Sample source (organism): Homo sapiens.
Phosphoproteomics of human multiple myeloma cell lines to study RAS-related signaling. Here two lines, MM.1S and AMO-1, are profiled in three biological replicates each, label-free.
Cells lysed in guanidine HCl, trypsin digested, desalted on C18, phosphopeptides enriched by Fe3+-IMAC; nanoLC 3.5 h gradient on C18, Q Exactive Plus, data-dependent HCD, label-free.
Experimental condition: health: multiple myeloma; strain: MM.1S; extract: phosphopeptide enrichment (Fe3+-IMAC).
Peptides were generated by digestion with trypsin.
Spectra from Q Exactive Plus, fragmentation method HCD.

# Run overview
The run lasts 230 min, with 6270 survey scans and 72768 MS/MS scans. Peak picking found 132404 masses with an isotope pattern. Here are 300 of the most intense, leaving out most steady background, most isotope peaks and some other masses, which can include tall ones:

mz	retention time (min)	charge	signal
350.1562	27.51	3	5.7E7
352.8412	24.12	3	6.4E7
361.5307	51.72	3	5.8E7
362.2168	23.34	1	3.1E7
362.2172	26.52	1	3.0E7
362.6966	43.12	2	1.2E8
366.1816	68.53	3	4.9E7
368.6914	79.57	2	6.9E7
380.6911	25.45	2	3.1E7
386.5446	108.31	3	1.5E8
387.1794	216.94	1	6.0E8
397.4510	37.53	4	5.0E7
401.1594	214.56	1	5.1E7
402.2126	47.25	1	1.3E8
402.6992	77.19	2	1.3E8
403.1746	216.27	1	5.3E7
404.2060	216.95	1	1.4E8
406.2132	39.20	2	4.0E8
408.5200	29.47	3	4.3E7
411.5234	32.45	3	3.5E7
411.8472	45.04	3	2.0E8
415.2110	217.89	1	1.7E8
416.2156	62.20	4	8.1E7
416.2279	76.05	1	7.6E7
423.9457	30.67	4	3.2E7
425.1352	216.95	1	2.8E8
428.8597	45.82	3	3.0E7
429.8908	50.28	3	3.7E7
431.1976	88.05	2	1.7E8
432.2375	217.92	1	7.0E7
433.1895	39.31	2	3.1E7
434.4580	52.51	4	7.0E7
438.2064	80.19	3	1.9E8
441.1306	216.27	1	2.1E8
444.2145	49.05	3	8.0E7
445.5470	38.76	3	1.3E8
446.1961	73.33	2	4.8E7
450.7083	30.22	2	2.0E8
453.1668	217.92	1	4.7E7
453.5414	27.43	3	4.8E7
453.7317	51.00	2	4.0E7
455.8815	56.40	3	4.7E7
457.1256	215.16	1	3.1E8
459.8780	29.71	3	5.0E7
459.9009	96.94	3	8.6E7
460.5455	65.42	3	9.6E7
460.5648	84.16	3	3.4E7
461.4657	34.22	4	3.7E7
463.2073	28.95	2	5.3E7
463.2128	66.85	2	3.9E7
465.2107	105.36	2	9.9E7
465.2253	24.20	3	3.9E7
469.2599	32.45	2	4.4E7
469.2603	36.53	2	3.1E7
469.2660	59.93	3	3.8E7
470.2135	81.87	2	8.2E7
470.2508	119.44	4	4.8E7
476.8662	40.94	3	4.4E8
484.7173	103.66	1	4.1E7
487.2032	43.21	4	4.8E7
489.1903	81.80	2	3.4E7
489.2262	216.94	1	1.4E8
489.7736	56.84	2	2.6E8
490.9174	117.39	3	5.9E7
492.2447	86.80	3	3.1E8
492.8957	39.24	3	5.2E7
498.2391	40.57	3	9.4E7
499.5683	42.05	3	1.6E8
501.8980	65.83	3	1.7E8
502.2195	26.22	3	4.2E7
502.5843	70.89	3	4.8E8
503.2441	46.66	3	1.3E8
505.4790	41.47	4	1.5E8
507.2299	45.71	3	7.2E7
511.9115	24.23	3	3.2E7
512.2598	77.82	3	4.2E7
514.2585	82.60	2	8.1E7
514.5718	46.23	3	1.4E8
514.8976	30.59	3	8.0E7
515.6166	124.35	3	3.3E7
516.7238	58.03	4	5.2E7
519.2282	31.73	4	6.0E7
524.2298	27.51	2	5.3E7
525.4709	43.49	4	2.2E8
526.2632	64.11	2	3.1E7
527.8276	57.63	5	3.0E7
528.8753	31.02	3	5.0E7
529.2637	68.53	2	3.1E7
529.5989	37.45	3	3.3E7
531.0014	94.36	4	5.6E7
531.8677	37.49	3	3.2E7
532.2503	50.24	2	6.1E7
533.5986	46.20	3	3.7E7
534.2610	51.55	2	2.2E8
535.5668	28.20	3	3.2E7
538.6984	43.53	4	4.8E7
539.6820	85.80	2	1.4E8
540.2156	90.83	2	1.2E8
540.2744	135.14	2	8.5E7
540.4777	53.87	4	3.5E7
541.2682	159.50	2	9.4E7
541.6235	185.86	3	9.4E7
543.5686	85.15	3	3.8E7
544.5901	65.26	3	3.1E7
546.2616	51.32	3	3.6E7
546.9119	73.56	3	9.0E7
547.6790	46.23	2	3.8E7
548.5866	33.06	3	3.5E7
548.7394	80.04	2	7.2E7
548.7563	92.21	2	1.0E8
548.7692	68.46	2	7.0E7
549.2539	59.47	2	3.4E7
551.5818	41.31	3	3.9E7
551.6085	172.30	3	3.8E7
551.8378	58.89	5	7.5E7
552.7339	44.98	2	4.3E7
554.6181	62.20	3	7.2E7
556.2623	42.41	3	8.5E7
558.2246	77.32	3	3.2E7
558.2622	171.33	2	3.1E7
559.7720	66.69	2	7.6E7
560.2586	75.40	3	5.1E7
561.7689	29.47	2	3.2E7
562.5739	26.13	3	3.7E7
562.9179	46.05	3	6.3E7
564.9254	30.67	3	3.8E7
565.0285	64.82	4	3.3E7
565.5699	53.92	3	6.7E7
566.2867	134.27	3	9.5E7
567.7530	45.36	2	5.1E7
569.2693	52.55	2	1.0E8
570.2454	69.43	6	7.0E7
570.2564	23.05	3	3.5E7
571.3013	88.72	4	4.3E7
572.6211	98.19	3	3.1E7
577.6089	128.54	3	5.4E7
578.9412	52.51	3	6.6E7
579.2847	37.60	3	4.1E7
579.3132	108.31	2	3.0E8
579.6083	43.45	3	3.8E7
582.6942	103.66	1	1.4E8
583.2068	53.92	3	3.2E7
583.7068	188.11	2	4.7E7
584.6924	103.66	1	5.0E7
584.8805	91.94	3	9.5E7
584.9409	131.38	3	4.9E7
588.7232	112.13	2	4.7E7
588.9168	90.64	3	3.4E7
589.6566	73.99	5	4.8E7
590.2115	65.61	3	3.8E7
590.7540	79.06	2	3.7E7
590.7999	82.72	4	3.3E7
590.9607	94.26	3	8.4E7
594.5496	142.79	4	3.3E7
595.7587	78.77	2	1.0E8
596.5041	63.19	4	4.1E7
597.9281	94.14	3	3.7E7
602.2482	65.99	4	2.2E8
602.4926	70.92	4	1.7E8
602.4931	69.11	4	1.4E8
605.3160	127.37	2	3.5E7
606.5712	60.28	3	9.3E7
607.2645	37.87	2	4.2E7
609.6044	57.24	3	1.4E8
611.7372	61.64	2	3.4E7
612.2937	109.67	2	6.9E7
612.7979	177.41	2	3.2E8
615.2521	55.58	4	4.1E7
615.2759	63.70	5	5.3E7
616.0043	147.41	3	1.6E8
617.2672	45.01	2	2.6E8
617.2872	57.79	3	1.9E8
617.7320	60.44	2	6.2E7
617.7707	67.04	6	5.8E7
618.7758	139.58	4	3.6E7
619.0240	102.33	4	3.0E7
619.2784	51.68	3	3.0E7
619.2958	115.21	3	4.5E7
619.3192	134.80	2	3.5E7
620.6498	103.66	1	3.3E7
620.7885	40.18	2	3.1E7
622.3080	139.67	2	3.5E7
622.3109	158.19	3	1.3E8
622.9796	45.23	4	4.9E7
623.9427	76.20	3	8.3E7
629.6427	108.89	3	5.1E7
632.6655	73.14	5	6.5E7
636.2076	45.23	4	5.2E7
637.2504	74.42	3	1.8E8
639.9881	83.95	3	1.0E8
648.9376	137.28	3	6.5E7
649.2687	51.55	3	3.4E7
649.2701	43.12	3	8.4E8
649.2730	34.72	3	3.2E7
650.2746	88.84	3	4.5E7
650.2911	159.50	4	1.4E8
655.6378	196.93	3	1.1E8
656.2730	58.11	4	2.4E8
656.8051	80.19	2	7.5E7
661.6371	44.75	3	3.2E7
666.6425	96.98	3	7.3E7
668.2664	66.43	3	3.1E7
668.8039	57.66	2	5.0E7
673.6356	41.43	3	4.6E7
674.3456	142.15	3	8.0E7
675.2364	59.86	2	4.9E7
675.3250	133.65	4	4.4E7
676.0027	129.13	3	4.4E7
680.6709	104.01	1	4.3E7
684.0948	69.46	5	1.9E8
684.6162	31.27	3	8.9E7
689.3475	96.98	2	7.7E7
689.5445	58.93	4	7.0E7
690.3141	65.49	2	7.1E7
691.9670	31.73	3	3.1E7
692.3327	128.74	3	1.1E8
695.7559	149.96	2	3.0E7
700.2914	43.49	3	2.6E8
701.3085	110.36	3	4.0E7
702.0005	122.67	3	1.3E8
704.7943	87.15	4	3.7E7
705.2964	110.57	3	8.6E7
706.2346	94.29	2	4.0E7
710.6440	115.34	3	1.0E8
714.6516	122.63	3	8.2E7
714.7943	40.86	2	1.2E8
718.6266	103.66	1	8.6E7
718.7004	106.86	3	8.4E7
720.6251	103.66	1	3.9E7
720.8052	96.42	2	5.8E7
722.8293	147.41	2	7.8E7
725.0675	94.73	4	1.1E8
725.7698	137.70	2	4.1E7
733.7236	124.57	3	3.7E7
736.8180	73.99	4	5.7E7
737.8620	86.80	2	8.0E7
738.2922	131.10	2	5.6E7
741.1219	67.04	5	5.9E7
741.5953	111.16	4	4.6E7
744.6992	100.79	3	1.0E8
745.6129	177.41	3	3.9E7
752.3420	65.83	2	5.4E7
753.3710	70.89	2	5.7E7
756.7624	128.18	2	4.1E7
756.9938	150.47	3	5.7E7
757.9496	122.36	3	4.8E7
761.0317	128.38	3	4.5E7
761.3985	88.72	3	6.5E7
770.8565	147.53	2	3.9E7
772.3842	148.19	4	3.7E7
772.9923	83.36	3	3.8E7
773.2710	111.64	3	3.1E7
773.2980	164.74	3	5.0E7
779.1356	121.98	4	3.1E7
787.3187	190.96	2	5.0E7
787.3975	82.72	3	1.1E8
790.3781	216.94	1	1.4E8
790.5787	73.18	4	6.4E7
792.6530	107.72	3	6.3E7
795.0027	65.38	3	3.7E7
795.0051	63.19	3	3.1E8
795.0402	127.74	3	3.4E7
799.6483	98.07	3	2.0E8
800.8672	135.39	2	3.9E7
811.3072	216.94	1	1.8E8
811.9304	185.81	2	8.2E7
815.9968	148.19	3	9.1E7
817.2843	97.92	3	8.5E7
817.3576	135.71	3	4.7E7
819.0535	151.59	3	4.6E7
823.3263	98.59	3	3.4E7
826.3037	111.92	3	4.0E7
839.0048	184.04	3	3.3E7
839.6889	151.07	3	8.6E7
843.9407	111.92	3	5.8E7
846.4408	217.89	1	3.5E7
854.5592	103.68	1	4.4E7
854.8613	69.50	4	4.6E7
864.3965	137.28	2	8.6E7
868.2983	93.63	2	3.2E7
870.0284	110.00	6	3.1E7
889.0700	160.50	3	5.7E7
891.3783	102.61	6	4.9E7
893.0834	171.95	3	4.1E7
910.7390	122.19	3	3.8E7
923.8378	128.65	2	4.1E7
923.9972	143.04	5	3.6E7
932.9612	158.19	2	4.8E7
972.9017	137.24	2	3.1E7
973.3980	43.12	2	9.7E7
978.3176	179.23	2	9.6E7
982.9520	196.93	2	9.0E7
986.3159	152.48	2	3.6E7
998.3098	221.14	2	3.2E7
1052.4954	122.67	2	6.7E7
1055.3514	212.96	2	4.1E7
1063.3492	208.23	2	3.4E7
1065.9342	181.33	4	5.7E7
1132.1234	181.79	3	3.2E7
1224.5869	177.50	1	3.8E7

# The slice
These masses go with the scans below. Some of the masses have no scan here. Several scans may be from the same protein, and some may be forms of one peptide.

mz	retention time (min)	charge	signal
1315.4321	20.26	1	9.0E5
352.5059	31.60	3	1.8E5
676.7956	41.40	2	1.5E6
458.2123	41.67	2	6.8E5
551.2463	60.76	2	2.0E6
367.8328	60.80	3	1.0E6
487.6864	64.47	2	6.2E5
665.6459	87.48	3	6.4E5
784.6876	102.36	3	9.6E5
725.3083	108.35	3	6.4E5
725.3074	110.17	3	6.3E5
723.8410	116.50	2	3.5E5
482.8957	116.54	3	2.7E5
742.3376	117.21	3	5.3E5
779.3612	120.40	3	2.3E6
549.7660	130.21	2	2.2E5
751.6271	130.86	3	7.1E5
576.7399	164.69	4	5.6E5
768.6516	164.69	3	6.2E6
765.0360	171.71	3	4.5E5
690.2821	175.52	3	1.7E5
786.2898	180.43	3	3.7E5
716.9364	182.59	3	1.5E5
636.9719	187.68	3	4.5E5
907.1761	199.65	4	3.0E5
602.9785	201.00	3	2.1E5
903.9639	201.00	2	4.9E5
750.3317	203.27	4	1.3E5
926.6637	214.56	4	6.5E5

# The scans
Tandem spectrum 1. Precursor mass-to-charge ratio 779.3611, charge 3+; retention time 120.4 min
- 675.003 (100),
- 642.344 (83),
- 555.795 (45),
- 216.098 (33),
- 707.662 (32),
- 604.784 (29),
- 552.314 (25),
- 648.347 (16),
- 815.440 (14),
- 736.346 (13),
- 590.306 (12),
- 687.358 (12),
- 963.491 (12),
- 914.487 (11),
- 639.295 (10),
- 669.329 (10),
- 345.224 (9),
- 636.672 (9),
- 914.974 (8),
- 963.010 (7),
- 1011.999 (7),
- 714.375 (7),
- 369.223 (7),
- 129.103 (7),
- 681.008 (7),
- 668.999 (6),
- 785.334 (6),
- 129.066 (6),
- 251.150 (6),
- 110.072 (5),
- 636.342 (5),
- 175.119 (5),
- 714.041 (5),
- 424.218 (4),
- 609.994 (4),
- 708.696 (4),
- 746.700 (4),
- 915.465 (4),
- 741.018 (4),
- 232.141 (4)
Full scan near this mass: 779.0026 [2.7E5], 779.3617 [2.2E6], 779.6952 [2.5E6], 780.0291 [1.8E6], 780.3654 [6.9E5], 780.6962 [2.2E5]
Peak annotations: y1 (175.119); y2 (232.141); y3 (345.224); y11(2+) (604.784); y14(2+) (785.334); y19(3+) (707.662); b2 (216.098); y11-H3PO4(2+) (555.795); y12-H3PO4(2+) (639.295); y14-H3PO4(2+) (736.346); y19-H3PO4(2+) (1011.999); b8-NH3(2+) (424.218); precursor-H3PO4(3+) (746.700); internal PPTQK (552.314)
Match: TNPPTQKPPS[+79.9663]PPMS[+79.9663]GRGTLGR
How sure: 60%
Other possibilities: TNPPTQKPPS[+79.9663]PPMSGRGT[+79.9663]LGR (30%)
Protein: Abl interactor 1 (ABI1, Q8IZP0)

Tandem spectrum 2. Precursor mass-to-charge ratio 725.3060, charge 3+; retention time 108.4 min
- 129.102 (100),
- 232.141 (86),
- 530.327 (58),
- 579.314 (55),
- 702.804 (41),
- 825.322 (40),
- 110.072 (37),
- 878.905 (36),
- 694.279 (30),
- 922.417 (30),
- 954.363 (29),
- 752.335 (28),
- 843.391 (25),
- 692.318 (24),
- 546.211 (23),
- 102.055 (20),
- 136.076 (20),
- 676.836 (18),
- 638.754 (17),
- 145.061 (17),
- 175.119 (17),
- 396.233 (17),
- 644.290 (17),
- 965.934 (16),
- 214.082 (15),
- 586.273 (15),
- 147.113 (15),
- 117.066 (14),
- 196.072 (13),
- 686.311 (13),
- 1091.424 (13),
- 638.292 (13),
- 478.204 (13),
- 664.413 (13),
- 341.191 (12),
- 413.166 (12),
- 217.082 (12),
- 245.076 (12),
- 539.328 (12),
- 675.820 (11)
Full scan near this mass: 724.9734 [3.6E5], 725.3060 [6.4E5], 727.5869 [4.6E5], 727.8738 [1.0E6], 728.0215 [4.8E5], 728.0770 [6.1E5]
Peak annotations: y1 (175.119); y2 (232.141); y4 (478.204); y6 (694.279); y7 (825.322); y7(2+) (413.166); y8 (954.363); y9 (1091.424); y9(2+) (546.211); y11(2+) (638.754); y12(2+) (702.804); y13(2+) (752.335); b2 (145.061); y15-H3PO4(2+) (843.391); y16-H3PO4(2+) (878.905); y18-H3PO4(2+) (965.934); b3-H2O (214.082); a2 (117.066); precursor-H3PO4(3+) (692.318); internal SE (217.082); imm E (102.055); imm H (110.072)
Match: GSSSAS[+79.9663]IVKGQHEMSEMDGR as its M+1 isotope
How sure: 98%
Other possibilities: nothing close
Protein: Desmoglein-2 (DSG2, Q14126)

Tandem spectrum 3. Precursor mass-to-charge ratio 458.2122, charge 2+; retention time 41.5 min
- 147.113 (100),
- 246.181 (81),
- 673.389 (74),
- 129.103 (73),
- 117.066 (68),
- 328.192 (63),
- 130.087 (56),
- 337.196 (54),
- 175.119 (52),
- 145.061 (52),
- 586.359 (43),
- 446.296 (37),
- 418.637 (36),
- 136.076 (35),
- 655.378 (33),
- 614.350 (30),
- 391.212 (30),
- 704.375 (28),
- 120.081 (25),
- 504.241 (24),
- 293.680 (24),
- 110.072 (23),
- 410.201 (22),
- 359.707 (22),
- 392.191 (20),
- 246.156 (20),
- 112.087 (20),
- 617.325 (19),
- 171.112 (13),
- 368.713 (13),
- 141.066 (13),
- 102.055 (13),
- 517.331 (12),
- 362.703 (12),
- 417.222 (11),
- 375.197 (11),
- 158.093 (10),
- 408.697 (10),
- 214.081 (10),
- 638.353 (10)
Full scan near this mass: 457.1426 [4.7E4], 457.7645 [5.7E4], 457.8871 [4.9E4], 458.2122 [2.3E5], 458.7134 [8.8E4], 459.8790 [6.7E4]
Peak annotations: y1 (147.113); y2 (246.181); y4 (446.296); y5 (517.331); b2 (145.061); y1-H2O (129.103); y1-NH3 (130.087); y6-H3PO4 (586.359); y6-H3PO4(2+) (293.680); y7-H3PO4 (673.389); y7-H3PO4(2+) (337.196); b3-H2O (214.081); a2 (117.066)
Match: GSSS[+79.9663]ASIVK
How sure: 90%
Other possibilities: GSS[+79.9663]SASIVK (5%)
Protein: Desmoglein-2 (DSG2, Q14126)

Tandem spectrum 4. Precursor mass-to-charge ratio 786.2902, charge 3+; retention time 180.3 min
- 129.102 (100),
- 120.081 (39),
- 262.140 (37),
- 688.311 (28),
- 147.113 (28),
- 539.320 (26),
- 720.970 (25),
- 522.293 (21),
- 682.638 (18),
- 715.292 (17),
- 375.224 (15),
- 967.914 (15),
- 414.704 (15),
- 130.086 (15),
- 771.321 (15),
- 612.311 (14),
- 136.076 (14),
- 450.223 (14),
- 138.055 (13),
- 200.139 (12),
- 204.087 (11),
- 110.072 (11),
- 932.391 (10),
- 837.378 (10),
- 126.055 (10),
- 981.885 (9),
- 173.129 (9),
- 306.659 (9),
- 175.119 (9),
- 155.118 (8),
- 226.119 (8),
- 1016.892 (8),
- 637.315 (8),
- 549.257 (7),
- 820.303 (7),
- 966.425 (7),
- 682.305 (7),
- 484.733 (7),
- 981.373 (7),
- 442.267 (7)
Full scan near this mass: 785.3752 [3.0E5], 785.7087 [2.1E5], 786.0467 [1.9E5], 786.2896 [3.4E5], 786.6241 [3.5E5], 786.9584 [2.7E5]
Peak annotations: y1 (147.113); y2 (262.140); y3 (375.224); y4 (522.293); y5 (637.315); b2 (200.139); b6 (612.311); b6(2+) (306.659); y1-H2O (129.102); y1-NH3 (130.086); y7-H3PO4 (837.378); y8-H3PO4 (966.425); b8-H3PO4(2+) (414.704); b9-H3PO4(2+) (450.223); imm H (110.072); imm F (120.081)
Match: KATSSHFS[+79.9663]AS[+79.9663]EES[+79.9663]MDFLDK
How sure: 95%
Other possibilities: nothing close
Protein: MYND-type zinc finger-containing chromatin reader ZMYND8 (ZMYND8, Q9ULU4)

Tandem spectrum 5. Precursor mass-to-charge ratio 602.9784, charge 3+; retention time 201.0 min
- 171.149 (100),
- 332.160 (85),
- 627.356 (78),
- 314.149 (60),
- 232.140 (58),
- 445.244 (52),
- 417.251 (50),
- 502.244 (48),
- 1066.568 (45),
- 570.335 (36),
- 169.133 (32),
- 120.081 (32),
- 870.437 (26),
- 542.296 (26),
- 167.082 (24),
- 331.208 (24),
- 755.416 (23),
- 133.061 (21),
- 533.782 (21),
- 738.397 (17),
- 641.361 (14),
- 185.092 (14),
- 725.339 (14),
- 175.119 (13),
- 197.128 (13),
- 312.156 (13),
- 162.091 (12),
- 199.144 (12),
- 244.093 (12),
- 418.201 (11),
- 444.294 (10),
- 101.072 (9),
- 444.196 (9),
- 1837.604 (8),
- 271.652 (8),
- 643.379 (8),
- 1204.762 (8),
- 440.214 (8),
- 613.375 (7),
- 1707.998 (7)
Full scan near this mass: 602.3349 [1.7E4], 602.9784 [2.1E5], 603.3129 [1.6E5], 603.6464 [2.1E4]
Peak annotations: y1 (175.119); y2 (232.140); y3 (331.208); y4 (444.294); y7 (725.339); b2 (199.144); b6 (643.379); y6-H3PO4 (570.335); y7-H3PO4 (627.356); y8-H3PO4 (755.416); y8-H2O(2+) (418.201); y9-H3PO4 (870.437); y11-H3PO4 (1066.568); y11-H3PO4(2+) (533.782); a2 (171.149); internal PS-H2O (167.082); internal VP-CO (169.133); internal PS (185.092); internal VP (197.128); internal DQ (244.093); internal PVD (312.156); internal PSF-H2O (314.149); internal PSF (332.160); internal PVDQ (440.214); internal PSFL (445.244); internal PSFLP (542.296); internal PSFLPV (641.361); imm Q (101.072); imm F (120.081)
Match: VVPSFLPVDQGGS[+79.9663]LVGR
How sure: 99%
Other possibilities: nothing close
Protein: Desmoglein-2 (DSG2, Q14126)

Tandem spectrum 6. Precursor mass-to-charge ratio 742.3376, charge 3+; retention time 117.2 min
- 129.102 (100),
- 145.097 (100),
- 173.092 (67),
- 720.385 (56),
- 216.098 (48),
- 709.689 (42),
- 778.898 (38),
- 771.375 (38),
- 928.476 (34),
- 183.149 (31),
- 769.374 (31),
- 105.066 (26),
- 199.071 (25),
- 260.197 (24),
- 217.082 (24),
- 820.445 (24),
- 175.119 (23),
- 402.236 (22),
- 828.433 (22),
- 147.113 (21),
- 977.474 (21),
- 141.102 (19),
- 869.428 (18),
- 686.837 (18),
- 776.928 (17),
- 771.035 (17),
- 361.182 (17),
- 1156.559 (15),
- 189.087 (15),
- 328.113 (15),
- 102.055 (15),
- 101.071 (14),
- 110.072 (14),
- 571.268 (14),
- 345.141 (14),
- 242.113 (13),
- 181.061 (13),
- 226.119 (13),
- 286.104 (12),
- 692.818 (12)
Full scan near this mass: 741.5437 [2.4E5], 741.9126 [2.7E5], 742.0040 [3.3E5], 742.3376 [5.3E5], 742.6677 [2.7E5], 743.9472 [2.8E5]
Peak annotations: y1 (175.119); y3 (361.182); b2 (173.092); y14-H3PO4(2+) (769.374); y16-H3PO4(2+) (869.428); y18-H3PO4(2+) (977.474); b3-H2O (242.113); b6-H2O (571.268); a2 (145.097); imm E (102.055)
Match: TASESISNLS[+79.9663]EAGS[+79.9663]IKKGER as its M+1 isotope
How sure: 45%
Other possibilities: TASESIS[+79.9663]NLS[+79.9663]EAGSIKKGER as its M+1 isotope (15%); TASESIS[+79.9663]NLSEAGS[+79.9663]IKKGER as its M+1 isotope (15%); something unlisted (25%)
Protein: CAP-Gly domain-containing linker protein 1 (CLIP1, P30622), if the peptide is right

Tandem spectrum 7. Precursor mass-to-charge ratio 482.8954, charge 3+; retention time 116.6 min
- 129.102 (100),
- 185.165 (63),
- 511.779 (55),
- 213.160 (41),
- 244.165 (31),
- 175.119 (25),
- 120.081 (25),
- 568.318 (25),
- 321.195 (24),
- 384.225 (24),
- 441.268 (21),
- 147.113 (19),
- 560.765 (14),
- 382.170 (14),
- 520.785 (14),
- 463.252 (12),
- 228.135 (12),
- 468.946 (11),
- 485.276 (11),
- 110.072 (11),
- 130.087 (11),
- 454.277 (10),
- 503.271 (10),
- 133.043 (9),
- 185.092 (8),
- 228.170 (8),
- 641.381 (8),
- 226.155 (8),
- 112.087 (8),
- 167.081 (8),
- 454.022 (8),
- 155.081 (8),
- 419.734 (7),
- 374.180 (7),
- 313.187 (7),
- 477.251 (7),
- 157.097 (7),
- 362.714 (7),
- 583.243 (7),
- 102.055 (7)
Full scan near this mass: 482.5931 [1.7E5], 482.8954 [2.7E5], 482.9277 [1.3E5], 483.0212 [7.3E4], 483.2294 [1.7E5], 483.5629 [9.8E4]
Peak annotations: y1 (147.113); y2 (244.165); y5 (583.243); b2 (228.170); y1-H2O (129.102); y1-NH3 (130.087); y2-H2O (226.155); y3-H3PO4 (313.187); y3-H3PO4(2+) (157.097); y4-H3PO4 (384.225); y5-H3PO4 (485.276); imm F (120.081)
Match: VKLNFDM[+15.9949]TAS[+79.9663]PK
How sure: 98%
Other possibilities: nothing close
Protein: MYND-type zinc finger-containing chromatin reader ZMYND8 (ZMYND8, Q9ULU4)

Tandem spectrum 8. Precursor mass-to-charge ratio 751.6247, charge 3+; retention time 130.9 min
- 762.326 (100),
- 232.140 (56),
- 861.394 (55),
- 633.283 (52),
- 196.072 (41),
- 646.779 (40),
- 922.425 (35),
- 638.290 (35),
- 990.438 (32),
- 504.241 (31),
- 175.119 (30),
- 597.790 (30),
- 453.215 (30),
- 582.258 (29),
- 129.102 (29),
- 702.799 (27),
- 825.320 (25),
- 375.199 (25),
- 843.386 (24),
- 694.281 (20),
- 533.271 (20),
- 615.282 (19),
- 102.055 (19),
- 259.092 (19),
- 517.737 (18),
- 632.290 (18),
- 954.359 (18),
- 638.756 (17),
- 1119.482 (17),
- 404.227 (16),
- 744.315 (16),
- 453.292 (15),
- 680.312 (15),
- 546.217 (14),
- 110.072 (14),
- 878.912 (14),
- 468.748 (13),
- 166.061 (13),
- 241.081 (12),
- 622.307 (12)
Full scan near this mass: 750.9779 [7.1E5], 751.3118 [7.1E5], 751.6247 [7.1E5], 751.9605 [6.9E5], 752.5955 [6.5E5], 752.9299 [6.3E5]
Peak annotations: y1 (175.119); y2 (232.140); y6 (694.281); y7 (825.320); y8 (954.359); y9(2+) (546.217); y11(2+) (638.756); y12(2+) (702.799); y15-H3PO4(2+) (843.386); y16-H3PO4(2+) (878.912); y17-H3PO4(2+) (922.425); imm E (102.055); imm H (110.072)
Match: GS[+79.9663]SSAS[+79.9663]IVKGQHEMSEMDGR
How sure: 45%
Other possibilities: GSS[+79.9663]SAS[+79.9663]IVKGQHEMSEMDGR (40%); GSSS[+79.9663]AS[+79.9663]IVKGQHEMSEMDGR (5%)
Protein: Desmoglein-2 (DSG2, Q14126)

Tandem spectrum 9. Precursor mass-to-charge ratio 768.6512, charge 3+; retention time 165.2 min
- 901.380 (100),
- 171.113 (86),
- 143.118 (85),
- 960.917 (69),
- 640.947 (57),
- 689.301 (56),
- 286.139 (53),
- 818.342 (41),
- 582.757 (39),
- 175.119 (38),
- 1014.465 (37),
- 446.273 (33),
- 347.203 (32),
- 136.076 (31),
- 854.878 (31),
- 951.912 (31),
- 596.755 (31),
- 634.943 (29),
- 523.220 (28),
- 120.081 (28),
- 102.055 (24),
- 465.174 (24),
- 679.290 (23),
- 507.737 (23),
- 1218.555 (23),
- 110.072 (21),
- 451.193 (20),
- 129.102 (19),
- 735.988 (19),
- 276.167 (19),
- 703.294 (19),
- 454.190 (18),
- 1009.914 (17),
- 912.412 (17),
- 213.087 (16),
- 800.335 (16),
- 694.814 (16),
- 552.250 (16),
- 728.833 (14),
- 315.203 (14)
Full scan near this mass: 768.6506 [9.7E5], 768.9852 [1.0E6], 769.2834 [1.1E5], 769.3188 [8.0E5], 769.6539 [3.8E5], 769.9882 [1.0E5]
Peak annotations: y1 (175.119); y2 (276.167); y3 (347.203); y4 (446.273); y5 (689.301); y6 (818.342); y16(2+) (1009.914); b2 (171.113); b3 (286.139); b10(2+) (523.220); b11(2+) (596.755); y6-H2O (800.335); y7-H3PO4 (901.380); y7-H3PO4(2+) (451.193); y8-H3PO4 (1014.465); y8-H3PO4(2+) (507.737); y10-H3PO4 (1218.555); y12-H3PO4(2+) (728.833); y14-H3PO4(2+) (854.878); y16-H3PO4(2+) (960.917); b13-H3PO4(2+) (694.814); a2 (143.118); precursor-H3PO4(3+) (735.988); internal DP (213.087); internal DPDH (465.174); imm E (102.055); imm H (110.072); imm F (120.081); imm Y (136.076)
Match: VADPDHDHTGFLT[+79.9663]EY[+79.9663]VATR
How sure: 99%
Other possibilities: nothing close
Protein: Mitogen-activated protein kinase 1 (MAPK1, P28482)

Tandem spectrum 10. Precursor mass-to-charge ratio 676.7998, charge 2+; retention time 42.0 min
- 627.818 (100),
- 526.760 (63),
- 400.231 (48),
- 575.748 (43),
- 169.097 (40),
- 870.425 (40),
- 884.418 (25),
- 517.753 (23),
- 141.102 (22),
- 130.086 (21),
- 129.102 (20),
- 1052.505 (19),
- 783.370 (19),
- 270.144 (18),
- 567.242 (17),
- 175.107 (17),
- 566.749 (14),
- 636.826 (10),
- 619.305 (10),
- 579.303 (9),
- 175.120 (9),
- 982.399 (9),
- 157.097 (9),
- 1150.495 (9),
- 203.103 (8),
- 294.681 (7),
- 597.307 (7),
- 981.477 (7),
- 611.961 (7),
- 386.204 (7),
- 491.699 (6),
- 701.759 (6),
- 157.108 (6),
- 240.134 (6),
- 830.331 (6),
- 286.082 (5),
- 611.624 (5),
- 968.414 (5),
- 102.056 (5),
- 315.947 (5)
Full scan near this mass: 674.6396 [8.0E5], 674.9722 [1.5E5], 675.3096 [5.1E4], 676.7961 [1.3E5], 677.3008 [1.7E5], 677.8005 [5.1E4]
Peak annotations: y1 (175.120); y4 (400.231); y9 (982.399); y9(2+) (491.699); y11 (1150.495); y11(2+) (575.748); b2 (203.103); y1-H2O (157.108); y6-H3PO4 (597.307); y8-H3PO4 (783.370); y9-H3PO4 (884.418); y11-H3PO4 (1052.505); y11-H3PO4(2+) (526.760); y11-H2O(2+) (566.749); y11-NH3(2+) (567.242); a2 (175.107); internal PA-CO (141.102); internal PA (169.097); internal TPA (270.144); imm E (102.056)
Match: TTPATGEQS[+79.9663]PGAR
How sure: 95%
Other possibilities: nothing close
Protein: NEDD4-like E3 ubiquitin-protein ligase WWP2 (WWP2, O00308)

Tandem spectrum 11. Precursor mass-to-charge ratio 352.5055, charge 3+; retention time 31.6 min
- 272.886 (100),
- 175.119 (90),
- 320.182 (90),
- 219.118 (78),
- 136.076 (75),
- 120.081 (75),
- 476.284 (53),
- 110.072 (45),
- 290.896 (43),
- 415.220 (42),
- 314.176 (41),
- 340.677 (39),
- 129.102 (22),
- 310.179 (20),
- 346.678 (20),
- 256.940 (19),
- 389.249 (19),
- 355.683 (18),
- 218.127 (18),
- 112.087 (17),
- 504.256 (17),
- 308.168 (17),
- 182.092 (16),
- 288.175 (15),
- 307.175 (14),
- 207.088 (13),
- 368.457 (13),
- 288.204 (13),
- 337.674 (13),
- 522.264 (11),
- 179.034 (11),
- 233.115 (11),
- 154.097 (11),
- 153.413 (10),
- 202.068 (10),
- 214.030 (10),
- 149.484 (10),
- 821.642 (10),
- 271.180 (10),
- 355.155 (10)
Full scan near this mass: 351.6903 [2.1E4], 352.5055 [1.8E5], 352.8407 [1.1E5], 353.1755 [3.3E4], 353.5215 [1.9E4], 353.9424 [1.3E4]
Peak annotations: y1 (175.119); y2 (288.204); y3 (389.249); y4 (476.284); y5(2+) (307.175); y2-NH3 (271.180); y7-H3PO4(2+) (415.220); imm H (110.072); imm R-NH3 (112.087); imm F (120.081)
Match: KFS[+79.9663]HSTLR
How sure: 99%
Other possibilities: nothing close
Protein: Cytochrome P450 2U1 (CYP2U1, Q7Z449)

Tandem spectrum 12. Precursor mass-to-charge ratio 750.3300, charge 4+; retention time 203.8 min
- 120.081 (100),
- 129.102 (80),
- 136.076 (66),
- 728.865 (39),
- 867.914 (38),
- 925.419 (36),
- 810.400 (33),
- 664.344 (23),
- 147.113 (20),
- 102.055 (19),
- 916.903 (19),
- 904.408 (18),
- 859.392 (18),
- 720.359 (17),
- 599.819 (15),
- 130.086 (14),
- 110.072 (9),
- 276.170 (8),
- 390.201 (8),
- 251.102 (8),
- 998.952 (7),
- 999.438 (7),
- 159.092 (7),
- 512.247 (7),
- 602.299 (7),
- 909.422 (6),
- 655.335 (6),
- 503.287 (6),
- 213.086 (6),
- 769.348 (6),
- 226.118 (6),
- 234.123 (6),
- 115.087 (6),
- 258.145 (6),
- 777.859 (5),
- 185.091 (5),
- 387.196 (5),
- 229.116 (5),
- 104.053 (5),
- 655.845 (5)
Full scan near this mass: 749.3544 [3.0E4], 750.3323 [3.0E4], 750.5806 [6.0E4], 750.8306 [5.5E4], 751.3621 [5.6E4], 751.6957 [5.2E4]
Peak annotations: y1 (147.113); y3 (390.201); y4 (503.287); y6 (769.348); y12(2+) (777.859); y13(2+) (859.392); y14(2+) (916.903); b2 (276.170); b6 (602.299); b9 (904.408); y1-H2O (129.102); y1-NH3 (130.086); y2-H2O (258.145); y10-H3PO4(2+) (599.819); y11-H3PO4(2+) (664.344); y12-H3PO4(2+) (728.865); y13-H3PO4(2+) (810.400); y14-H3PO4(2+) (867.914); y15-H3PO4(2+) (925.419); y16-H3PO4(2+) (998.952); imm E (102.055); imm F (120.081); imm Y (136.076)
Match: FKGPGDTSNFDDYEEEEIRVS[+79.9663]INEK
How sure: 99%
Other possibilities: nothing close
Protein: cAMP-dependent protein kinase catalytic subunit alpha (PRKACA, P17612)

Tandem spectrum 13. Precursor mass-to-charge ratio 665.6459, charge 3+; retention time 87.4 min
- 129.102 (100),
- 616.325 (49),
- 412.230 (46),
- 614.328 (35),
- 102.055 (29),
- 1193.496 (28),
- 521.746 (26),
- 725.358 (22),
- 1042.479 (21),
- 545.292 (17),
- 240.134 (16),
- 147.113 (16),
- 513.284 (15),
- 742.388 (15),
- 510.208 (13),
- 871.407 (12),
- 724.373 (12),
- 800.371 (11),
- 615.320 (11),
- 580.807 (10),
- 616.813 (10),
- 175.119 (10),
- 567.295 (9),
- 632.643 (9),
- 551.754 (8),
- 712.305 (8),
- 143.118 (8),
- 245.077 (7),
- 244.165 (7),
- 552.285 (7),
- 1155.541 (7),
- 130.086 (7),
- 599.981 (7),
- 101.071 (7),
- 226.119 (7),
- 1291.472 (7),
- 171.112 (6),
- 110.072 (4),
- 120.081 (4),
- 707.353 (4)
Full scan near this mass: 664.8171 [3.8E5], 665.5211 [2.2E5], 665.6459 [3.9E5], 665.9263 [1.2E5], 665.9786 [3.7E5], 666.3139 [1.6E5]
Peak annotations: y1 (175.119); y4 (510.208); y6 (712.305); b7 (800.371); b8 (871.407); b10 (1042.479); b10(2+) (521.746); b11 (1155.541); y4-H3PO4 (412.230); y5-H3PO4 (513.284); y6-H3PO4 (614.328); y7-H3PO4 (742.388); imm Q (101.071); imm E (102.055)
Match: KVQAEDEANGLQTTPAS[+79.9663]R
How sure: 90%
Other possibilities: nothing close
Protein: CAP-Gly domain-containing linker protein 1 (CLIP1, P30622)

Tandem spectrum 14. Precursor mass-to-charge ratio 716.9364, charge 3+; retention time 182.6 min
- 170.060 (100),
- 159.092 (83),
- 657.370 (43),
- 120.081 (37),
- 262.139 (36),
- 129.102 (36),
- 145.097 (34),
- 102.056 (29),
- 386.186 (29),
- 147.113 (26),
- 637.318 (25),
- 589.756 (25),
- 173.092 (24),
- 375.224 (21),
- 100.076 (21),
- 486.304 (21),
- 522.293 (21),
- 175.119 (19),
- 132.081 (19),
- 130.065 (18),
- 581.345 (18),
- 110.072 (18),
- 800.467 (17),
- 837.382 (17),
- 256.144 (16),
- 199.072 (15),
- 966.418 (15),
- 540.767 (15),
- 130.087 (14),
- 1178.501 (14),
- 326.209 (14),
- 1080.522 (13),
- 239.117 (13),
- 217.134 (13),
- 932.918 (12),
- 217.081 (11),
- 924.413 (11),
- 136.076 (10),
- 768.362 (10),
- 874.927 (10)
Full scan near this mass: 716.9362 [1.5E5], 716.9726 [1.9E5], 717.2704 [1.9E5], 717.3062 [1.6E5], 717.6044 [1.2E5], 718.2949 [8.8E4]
Peak annotations: y1 (147.113); y2 (262.139); y3 (375.224); y4 (522.293); y5 (637.318); y6 (768.362); b2 (173.092); y1-H2O (129.102); y1-NH3 (130.087); y7-H3PO4 (837.382); y8-H3PO4 (966.418); a2 (145.097); imm E (102.056); imm H (110.072); imm F (120.081)
Match: ATSSHFS[+79.9663]ASEES[+79.9663]MDFLDK
How sure: 30%
Other possibilities: ATS[+79.9663]SHFSASEES[+79.9663]MDFLDK (25%); ATSS[+79.9663]HFSASEES[+79.9663]MDFLDK (20%); ATSSHFSAS[+79.9663]EES[+79.9663]MDFLDK (15%); something unlisted (10%)
Protein: MYND-type zinc finger-containing chromatin reader ZMYND8 (ZMYND8, Q9ULU4)

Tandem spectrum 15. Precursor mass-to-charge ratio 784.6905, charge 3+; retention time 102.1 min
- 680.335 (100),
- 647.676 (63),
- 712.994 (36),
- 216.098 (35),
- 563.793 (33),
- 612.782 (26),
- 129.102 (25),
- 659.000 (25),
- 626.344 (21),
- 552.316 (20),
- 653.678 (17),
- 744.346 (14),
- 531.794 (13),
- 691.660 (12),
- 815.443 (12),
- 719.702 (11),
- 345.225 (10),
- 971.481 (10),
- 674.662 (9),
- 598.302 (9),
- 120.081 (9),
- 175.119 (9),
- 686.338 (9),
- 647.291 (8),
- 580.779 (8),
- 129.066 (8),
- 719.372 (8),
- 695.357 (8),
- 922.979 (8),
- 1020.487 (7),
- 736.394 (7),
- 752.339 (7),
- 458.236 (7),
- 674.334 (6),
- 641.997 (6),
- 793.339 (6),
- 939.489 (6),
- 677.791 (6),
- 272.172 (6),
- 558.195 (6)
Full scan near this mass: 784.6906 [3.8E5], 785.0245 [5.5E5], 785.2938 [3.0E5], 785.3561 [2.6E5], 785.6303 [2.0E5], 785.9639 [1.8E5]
Peak annotations: y1 (175.119); y3 (345.225); y11(2+) (612.782); y14(2+) (793.339); y19(3+) (712.994); b2 (216.098); y11-H3PO4(2+) (563.793); y11-CH4SO(2+) (580.779); y12-H3PO4(2+) (647.291); y14-H3PO4(2+) (744.346); y18-H3PO4(2+) (971.481); b13-H3PO4(2+) (686.338); internal PPTQK (552.316)
Match: TNPPTQKPPS[+79.9663]PPM[+15.9949]S[+79.9663]GRGTLGR
How sure: 55%
Other possibilities: TNPPTQKPPS[+79.9663]PPM[+15.9949]SGRGT[+79.9663]LGR (35%)
Protein: Abl interactor 1 (ABI1, Q8IZP0)

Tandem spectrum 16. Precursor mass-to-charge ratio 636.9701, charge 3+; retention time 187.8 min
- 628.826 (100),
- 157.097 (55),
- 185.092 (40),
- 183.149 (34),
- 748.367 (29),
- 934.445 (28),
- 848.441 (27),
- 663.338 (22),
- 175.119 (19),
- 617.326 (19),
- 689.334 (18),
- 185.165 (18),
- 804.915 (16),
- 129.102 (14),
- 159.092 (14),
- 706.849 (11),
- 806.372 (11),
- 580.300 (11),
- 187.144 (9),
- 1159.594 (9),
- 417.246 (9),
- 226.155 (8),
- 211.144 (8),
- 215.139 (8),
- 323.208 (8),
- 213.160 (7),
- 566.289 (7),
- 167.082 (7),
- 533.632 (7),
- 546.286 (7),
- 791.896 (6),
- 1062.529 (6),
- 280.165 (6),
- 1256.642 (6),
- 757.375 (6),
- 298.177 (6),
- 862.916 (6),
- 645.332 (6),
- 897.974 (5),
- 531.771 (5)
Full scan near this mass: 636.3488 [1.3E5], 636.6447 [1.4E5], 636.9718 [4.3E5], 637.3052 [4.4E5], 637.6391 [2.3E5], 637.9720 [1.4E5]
Peak annotations: y1 (175.119); y3 (417.246); y4 (546.286); y5 (617.326); y6 (748.367); y7 (934.445); y8(2+) (531.771); y9 (1159.594); y9(2+) (580.300); y10 (1256.642); y10(2+) (628.826); y13(2+) (806.372); y14(2+) (862.916); b2 (185.092); b3 (298.177); y11-H3PO4(2+) (663.338); y12-H3PO4(2+) (706.849); y13-H3PO4(2+) (757.375); b2-H2O (167.082); b3-H2O (280.165); a2 (157.097); internal PI-CO (183.149); internal IT-CO (187.144); internal PI (211.144); internal IT (215.139); internal PK (226.155); internal PPK (323.208); imm W (159.092)
Match: SPITSS[+79.9663]PPKWMAEIER
How sure: 98%
Other possibilities: nothing close
Protein: Protein lin-52 homolog (LIN52, Q52LA3)

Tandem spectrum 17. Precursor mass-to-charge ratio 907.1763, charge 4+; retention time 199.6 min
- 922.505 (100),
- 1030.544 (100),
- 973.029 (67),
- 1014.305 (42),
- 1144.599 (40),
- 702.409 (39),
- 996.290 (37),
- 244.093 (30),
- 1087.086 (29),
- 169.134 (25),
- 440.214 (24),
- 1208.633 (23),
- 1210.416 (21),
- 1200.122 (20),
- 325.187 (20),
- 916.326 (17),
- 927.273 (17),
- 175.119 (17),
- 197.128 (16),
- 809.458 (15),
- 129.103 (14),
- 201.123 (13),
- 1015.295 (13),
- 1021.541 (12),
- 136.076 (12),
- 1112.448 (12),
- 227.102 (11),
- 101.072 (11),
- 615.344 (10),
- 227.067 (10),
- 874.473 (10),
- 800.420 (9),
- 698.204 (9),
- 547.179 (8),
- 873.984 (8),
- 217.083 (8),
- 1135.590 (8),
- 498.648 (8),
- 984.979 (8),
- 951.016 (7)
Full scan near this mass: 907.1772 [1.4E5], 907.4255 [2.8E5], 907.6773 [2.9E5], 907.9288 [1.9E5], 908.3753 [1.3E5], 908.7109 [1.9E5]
Peak annotations: y1 (175.119); y11(2+) (702.409); y13(2+) (809.458); y14(2+) (873.984); y15(2+) (922.505); y15(3+) (615.344); y16(2+) (973.029); y17(2+) (1030.544); y18(2+) (1087.086); y19(2+) (1144.599); y20(2+) (1208.633); b6 (698.204); b9 (927.273); b10 (1014.305); b12 (1210.416); y17-H2O(2+) (1021.541); y19-H2O(2+) (1135.590); y20-NH3(2+) (1200.122); b10-H3PO4 (916.326); b10-H2O (996.290); b10-H2O(2+) (498.648); b11-H2O(2+) (547.179); b12-H3PO4 (1112.448); internal PV-CO (169.134); internal PV (197.128); internal DT (217.083); internal PE (227.102); internal QD (244.093); internal PVQ (325.187); internal PVQD (440.214); imm Q (101.072); imm Y (136.076)
Match: KGS[+79.9663]DDDGGDSPVQDIDTPEVDLYQLQVNTLRR
How sure: 90%
Other possibilities: nothing close
Protein: Histone deacetylase complex subunit SAP30 (SAP30, O75446)

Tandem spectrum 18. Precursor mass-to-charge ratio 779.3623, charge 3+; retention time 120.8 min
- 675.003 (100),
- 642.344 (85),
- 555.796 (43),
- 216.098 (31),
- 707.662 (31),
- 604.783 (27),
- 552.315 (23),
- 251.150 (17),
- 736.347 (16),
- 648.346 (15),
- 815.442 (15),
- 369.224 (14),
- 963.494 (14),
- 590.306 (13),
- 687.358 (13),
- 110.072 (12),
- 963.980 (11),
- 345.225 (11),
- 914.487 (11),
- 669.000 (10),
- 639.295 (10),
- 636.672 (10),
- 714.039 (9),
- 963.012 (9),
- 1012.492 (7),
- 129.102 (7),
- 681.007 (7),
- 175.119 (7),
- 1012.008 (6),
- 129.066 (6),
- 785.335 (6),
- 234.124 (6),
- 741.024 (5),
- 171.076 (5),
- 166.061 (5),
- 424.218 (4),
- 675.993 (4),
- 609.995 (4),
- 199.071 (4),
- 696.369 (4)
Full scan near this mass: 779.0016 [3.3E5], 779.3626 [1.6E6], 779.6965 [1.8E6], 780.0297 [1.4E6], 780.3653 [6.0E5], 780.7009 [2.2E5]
Peak annotations: y1 (175.119); y3 (345.225); y11(2+) (604.783); y14(2+) (785.335); y19(3+) (707.662); b2 (216.098); y11-H3PO4(2+) (555.796); y12-H3PO4(2+) (639.295); y14-H3PO4(2+) (736.347); y19-H3PO4(2+) (1012.008); b2-NH3 (199.071); b8-NH3(2+) (424.218); internal PPTQK (552.315)
Match: TNPPTQKPPS[+79.9663]PPMS[+79.9663]GRGTLGR
How sure: 55%
Other possibilities: TNPPTQKPPS[+79.9663]PPMSGRGT[+79.9663]LGR (35%)
Protein: Abl interactor 1 (ABI1, Q8IZP0)

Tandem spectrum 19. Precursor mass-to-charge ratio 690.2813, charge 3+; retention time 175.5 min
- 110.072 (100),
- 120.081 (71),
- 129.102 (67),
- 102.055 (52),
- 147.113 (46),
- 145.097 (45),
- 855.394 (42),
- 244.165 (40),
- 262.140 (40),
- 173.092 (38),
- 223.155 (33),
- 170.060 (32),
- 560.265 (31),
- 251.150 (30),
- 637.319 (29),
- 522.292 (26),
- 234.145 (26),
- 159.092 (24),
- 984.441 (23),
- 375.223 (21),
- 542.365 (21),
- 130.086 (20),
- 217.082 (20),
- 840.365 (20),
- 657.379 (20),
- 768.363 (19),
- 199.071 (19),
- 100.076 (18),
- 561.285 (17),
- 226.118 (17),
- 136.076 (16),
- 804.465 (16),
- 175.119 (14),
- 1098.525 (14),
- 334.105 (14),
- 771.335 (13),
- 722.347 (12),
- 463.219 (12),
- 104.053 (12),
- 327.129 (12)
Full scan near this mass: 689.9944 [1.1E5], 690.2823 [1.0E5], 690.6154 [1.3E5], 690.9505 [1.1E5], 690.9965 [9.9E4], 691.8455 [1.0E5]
Peak annotations: y1 (147.113); y2 (262.140); y3 (375.223); y4 (522.292); y5 (637.319); y6 (768.363); y7 (855.394); y8 (984.441); b2 (173.092); y1-H2O (129.102); y1-NH3 (130.086); b8-H3PO4 (771.335); a2 (145.097); internal SE-H2O (199.071); internal SE (217.082); internal SMD (334.105); imm E (102.055); imm M (104.053); imm H (110.072); imm F (120.081)
Match: ATSSHFS[+79.9663]ASEESMDFLDK
How sure: 40%
Other possibilities: ATSS[+79.9663]HFSASEESMDFLDK (25%); ATS[+79.9663]SHFSASEESMDFLDK (20%); ATSSHFSAS[+79.9663]EESMDFLDK (15%)
Protein: MYND-type zinc finger-containing chromatin reader ZMYND8 (ZMYND8, Q9ULU4)

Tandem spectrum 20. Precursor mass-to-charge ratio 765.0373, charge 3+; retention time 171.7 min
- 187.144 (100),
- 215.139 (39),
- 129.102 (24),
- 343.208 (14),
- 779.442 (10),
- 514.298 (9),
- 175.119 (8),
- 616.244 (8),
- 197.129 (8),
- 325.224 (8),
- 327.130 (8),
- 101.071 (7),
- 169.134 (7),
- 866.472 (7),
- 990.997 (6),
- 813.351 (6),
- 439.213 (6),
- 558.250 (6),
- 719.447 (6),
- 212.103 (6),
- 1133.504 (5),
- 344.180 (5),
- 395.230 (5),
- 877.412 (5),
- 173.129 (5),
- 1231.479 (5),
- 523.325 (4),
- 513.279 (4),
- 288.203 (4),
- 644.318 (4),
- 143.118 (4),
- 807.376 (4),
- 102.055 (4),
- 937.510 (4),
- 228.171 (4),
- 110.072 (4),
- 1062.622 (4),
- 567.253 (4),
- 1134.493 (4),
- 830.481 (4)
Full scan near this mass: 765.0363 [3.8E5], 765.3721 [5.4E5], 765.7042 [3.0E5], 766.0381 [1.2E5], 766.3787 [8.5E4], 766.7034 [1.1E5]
Peak annotations: y1 (175.119); y3 (343.208); y10 (1231.479); y10(2+) (616.244); y14(2+) (813.351); y15(2+) (877.412); b2 (215.139); b3 (344.180); b10 (1062.622); y5-H3PO4 (513.279); y6-H3PO4 (644.318); y7-H3PO4 (807.376); y10-H3PO4 (1133.504); y10-H3PO4(2+) (567.253); y18-H3PO4(2+) (990.997); b2-H2O (197.129); a2 (187.144); internal PN (212.103); internal VK (228.171); internal PVK (325.224); internal PND (327.130); internal PPTV (395.230); imm E (102.055)
Match: TLEPVKPPTVPNDYMTS[+79.9663]PAR
How sure: 85%
Other possibilities: TLEPVKPPTVPNDYMT[+79.9663]SPAR (10%)
Protein: Abl interactor 1 (ABI1, Q8IZP0)

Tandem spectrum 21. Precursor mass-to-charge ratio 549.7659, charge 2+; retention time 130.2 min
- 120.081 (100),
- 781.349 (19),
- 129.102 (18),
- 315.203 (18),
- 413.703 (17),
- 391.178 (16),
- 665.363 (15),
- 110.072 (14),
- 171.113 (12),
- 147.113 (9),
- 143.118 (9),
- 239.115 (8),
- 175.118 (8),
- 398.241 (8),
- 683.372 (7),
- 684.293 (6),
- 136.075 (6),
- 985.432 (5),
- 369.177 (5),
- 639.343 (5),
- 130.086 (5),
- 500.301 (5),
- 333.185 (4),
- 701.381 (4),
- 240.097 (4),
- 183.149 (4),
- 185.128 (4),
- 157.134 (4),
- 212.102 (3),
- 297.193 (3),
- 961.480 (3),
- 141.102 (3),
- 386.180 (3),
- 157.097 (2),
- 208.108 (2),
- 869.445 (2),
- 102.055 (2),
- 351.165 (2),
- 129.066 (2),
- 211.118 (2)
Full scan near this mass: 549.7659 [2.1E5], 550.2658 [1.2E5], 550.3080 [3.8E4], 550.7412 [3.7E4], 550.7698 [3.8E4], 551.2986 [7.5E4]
Peak annotations: y1 (147.113); y3 (315.203); y6 (684.293); y7 (781.349); y7(2+) (391.178); y9 (985.432); b2 (171.113); y1-H2O (129.102); y1-NH3 (130.086); y3-H2O (297.193); y4-H3PO4 (398.241); y7-H3PO4 (683.372); a2 (143.118); imm F (120.081)
Match: IGFPSTT[+79.9663]PAK
How sure: 90%
Other possibilities: nothing close
Protein: CAP-Gly domain-containing linker protein 1 (CLIP1, P30622)

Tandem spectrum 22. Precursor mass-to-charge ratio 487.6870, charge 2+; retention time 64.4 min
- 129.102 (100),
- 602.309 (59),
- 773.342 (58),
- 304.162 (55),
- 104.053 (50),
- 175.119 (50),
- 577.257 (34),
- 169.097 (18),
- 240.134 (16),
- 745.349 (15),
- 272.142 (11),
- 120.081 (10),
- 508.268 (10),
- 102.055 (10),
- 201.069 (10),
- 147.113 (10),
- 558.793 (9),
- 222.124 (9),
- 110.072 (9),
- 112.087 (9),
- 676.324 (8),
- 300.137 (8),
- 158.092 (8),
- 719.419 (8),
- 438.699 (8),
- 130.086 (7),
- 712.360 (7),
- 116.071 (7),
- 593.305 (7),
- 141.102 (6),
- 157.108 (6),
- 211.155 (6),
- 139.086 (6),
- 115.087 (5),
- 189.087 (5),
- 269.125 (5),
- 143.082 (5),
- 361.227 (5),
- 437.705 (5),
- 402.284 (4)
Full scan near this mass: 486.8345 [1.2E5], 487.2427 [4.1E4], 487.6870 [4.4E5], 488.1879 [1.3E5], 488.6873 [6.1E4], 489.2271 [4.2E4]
Peak annotations: y1 (175.119); y2 (304.162); y5 (577.257); y6 (676.324); y1-H2O (157.108); y1-NH3 (158.092); y7-H3PO4 (745.349); b2-H3PO4 (201.069); b3-H3PO4 (300.137); precursor-H3PO4(2+) (438.699); imm E (102.055); imm M (104.053); imm R-NH3 (112.087)
Match: MS[+79.9663]VSADER
How sure: 99%
Other possibilities: nothing close
Protein: Zinc finger and BTB domain-containing protein 1 (ZBTB1, Q9Y2K1)

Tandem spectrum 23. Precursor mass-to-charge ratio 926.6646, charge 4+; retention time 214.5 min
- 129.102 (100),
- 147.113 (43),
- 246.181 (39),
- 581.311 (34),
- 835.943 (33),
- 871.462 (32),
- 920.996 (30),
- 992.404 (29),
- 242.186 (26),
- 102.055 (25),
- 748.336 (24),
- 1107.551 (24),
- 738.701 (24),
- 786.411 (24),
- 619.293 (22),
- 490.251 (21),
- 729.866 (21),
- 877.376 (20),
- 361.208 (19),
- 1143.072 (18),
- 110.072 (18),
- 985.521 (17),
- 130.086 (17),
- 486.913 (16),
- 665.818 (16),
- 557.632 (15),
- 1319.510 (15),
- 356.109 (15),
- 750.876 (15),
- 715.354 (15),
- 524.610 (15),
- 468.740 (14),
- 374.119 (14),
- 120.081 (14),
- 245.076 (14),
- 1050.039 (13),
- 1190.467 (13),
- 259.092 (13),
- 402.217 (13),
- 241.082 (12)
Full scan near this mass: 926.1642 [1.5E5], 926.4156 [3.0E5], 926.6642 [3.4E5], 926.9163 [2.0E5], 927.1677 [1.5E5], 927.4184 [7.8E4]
Peak annotations: none made
Match: unknown

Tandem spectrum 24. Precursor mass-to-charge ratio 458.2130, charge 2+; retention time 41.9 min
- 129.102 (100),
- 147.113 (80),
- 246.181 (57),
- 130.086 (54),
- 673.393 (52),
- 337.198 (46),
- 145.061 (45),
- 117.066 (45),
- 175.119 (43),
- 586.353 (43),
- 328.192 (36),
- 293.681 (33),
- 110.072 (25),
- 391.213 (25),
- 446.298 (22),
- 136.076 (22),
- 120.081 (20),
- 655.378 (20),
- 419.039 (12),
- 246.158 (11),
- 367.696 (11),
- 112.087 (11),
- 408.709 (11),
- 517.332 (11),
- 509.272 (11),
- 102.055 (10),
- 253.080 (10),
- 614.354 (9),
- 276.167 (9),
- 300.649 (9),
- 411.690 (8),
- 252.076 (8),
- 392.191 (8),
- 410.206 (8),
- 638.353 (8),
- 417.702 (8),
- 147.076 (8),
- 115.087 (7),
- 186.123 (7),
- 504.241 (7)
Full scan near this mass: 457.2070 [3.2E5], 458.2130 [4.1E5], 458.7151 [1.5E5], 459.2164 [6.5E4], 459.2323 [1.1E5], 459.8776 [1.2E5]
Same precursor as scan 3 and at about the same time. Shared peaks include that scan's b2, y1, y2, y4 and y5.
Peak annotations: y1 (147.113); y2 (246.181); y4 (446.298); y5 (517.332); b2 (145.061); y1-H2O (129.102); y1-NH3 (130.086); y6-H3PO4 (586.353); y6-H3PO4(2+) (293.681); y7-H3PO4 (673.393); y7-H3PO4(2+) (337.198); a2 (117.066)
Match: GSSS[+79.9663]ASIVK
How sure: 98%
Other possibilities: nothing close
Protein: Desmoglein-2 (DSG2, Q14126)

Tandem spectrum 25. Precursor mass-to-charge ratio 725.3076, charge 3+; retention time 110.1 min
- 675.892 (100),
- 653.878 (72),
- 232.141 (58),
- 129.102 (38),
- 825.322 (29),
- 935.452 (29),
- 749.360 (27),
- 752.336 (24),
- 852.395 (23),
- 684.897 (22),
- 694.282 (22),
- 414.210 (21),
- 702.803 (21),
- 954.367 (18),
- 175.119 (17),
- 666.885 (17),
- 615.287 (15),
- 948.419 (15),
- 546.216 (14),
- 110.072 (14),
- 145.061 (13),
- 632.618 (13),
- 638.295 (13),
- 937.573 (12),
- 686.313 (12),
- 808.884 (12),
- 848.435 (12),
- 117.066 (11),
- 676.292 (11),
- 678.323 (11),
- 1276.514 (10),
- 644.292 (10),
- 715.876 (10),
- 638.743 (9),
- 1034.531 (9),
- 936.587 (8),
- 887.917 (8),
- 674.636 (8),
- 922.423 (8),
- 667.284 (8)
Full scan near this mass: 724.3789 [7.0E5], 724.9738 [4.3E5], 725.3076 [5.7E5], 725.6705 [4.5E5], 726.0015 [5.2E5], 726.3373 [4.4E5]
Peak annotations: y1 (175.119); y2 (232.141); y6 (694.282); y7 (825.322); y8 (954.367); y9(2+) (546.216); y11 (1276.514); y12(2+) (702.803); y13(2+) (752.336); y14(2+) (808.884); y15(2+) (852.395); y16(2+) (887.917); b2 (145.061); y17-H3PO4(2+) (922.423); a2 (117.066); imm H (110.072)
Match: GSSS[+79.9663]ASIVKGQHEMSEMDGR as its M+1 isotope
How sure: 85%
Other possibilities: GSS[+79.9663]SASIVKGQHEMSEMDGR as its M+1 isotope (10%)
Protein: Desmoglein-2 (DSG2, Q14126)

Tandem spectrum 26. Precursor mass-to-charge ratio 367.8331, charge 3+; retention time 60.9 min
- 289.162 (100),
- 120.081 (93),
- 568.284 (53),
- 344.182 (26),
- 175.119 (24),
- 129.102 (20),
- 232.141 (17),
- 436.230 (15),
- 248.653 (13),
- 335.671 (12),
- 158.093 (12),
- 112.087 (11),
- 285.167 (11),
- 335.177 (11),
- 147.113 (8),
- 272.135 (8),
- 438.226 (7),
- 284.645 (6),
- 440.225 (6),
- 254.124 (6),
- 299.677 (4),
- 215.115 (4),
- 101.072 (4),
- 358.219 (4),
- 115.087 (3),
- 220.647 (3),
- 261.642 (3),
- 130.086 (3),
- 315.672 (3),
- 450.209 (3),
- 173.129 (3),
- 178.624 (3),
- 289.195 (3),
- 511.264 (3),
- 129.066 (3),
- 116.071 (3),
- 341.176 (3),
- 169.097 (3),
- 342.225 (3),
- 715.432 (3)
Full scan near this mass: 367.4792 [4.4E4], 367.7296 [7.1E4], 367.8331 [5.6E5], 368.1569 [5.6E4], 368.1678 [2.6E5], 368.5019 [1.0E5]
Peak annotations: y1 (175.119); y2 (232.141); y3 (289.162); y4 (436.230); b2 (129.066); b3 (285.167); y1-NH3 (158.093); y2-NH3 (215.115); y3-NH3 (272.135); y8-H3PO4(2+) (438.226); b6-H3PO4 (568.284); b6-H3PO4(2+) (284.645); a2 (101.072); precursor-H3PO4(3+) (335.177); imm R-NH3 (112.087); imm F (120.081)
Match: GARVS[+79.9663]DFGGR
How sure: 99%
Other possibilities: nothing close
Protein: Replication protein A 70 kDa DNA-binding subunit (RPA1, P27694)

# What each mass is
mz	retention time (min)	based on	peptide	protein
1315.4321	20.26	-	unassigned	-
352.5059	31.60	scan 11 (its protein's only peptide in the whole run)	KFS[+79.9663]HSTLR	CYP2U1 (rests on one peptide)
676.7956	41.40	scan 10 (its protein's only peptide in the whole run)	TTPATGEQS[+79.9663]PGAR	WWP2 (rests on one peptide)
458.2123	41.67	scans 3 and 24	GSSS[+79.9663]ASIVK	DSG2
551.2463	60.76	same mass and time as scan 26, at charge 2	GARVS[+79.9663]DFGGR	RPA1
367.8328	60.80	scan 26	GARVS[+79.9663]DFGGR	RPA1
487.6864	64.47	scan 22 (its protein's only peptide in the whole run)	MS[+79.9663]VSADER	ZBTB1 (rests on one peptide)
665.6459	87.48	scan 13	KVQAEDEANGLQTTPAS[+79.9663]R	CLIP1
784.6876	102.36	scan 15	TNPPTQKPPS[+79.9663]PPM[+15.9949]S[+79.9663]GRGTLGR (site uncertain)	ABI1
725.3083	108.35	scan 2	GSSSAS[+79.9663]IVKGQHEMSEMDGR as its M+1 isotope	DSG2
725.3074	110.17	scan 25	GSSS[+79.9663]ASIVKGQHEMSEMDGR as its M+1 isotope (site uncertain)	DSG2
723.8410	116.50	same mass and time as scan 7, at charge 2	VKLNFDM[+15.9949]TAS[+79.9663]PK	ZMYND8
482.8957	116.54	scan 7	VKLNFDM[+15.9949]TAS[+79.9663]PK	ZMYND8
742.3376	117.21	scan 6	TASESISNLS[+79.9663]EAGS[+79.9663]IKKGER as its M+1 isotope (only a guess)	CLIP1, if the peptide is right
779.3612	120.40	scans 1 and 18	TNPPTQKPPS[+79.9663]PPMS[+79.9663]GRGTLGR (site uncertain)	ABI1
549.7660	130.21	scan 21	IGFPSTT[+79.9663]PAK	CLIP1
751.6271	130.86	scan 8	GS[+79.9663]SSAS[+79.9663]IVKGQHEMSEMDGR (site uncertain)	DSG2
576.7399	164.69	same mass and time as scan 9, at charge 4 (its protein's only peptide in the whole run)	VADPDHDHTGFLT[+79.9663]EY[+79.9663]VATR	MAPK1 (rests on one peptide)
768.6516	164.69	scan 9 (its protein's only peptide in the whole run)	VADPDHDHTGFLT[+79.9663]EY[+79.9663]VATR	MAPK1 (rests on one peptide)
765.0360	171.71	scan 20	TLEPVKPPTVPNDYMTS[+79.9663]PAR (site uncertain)	ABI1
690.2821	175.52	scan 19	ATSSHFS[+79.9663]ASEESMDFLDK (site uncertain)	ZMYND8
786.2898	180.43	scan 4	KATSSHFS[+79.9663]AS[+79.9663]EES[+79.9663]MDFLDK	ZMYND8
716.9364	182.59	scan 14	ATSSHFS[+79.9663]ASEES[+79.9663]MDFLDK (site uncertain)	ZMYND8
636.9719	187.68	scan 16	SPITSS[+79.9663]PPKWMAEIER	LIN52
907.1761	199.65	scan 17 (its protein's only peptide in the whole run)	KGS[+79.9663]DDDGGDSPVQDIDTPEVDLYQLQVNTLRR	SAP30 (rests on one peptide)
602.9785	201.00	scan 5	VVPSFLPVDQGGS[+79.9663]LVGR	DSG2
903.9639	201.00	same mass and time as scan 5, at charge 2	VVPSFLPVDQGGS[+79.9663]LVGR	DSG2
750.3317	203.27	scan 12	FKGPGDTSNFDDYEEEEIRVS[+79.9663]INEK	PRKACA
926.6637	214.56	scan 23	unassigned	-

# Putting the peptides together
- Scans 1, 15, 18 and 20: 2 peptides of Abl interactor 1 (ABI1, Q8IZP0). These scans cover residues 174-194 and 200-219 of its 508 residues.
- Scans 2, 3, 5, 8, 24 and 25: 3 peptides of Desmoglein-2 (DSG2, Q14126). These scans cover residues 668-684 and 698-717 of its 1118 residues.
- Scans 4, 7, 14 and 19: 3 peptides of MYND-type zinc finger-containing chromatin reader ZMYND8 (ZMYND8, Q9ULU4). These scans cover residues 397-408 and 453-471 of its 1186 residues.
- Scans 13 and 21: 2 peptides of CAP-Gly domain-containing linker protein 1 (CLIP1, P30622). These scans cover residues 127-144 and 281-290 of its 1438 residues. Scan 6 may belong here too.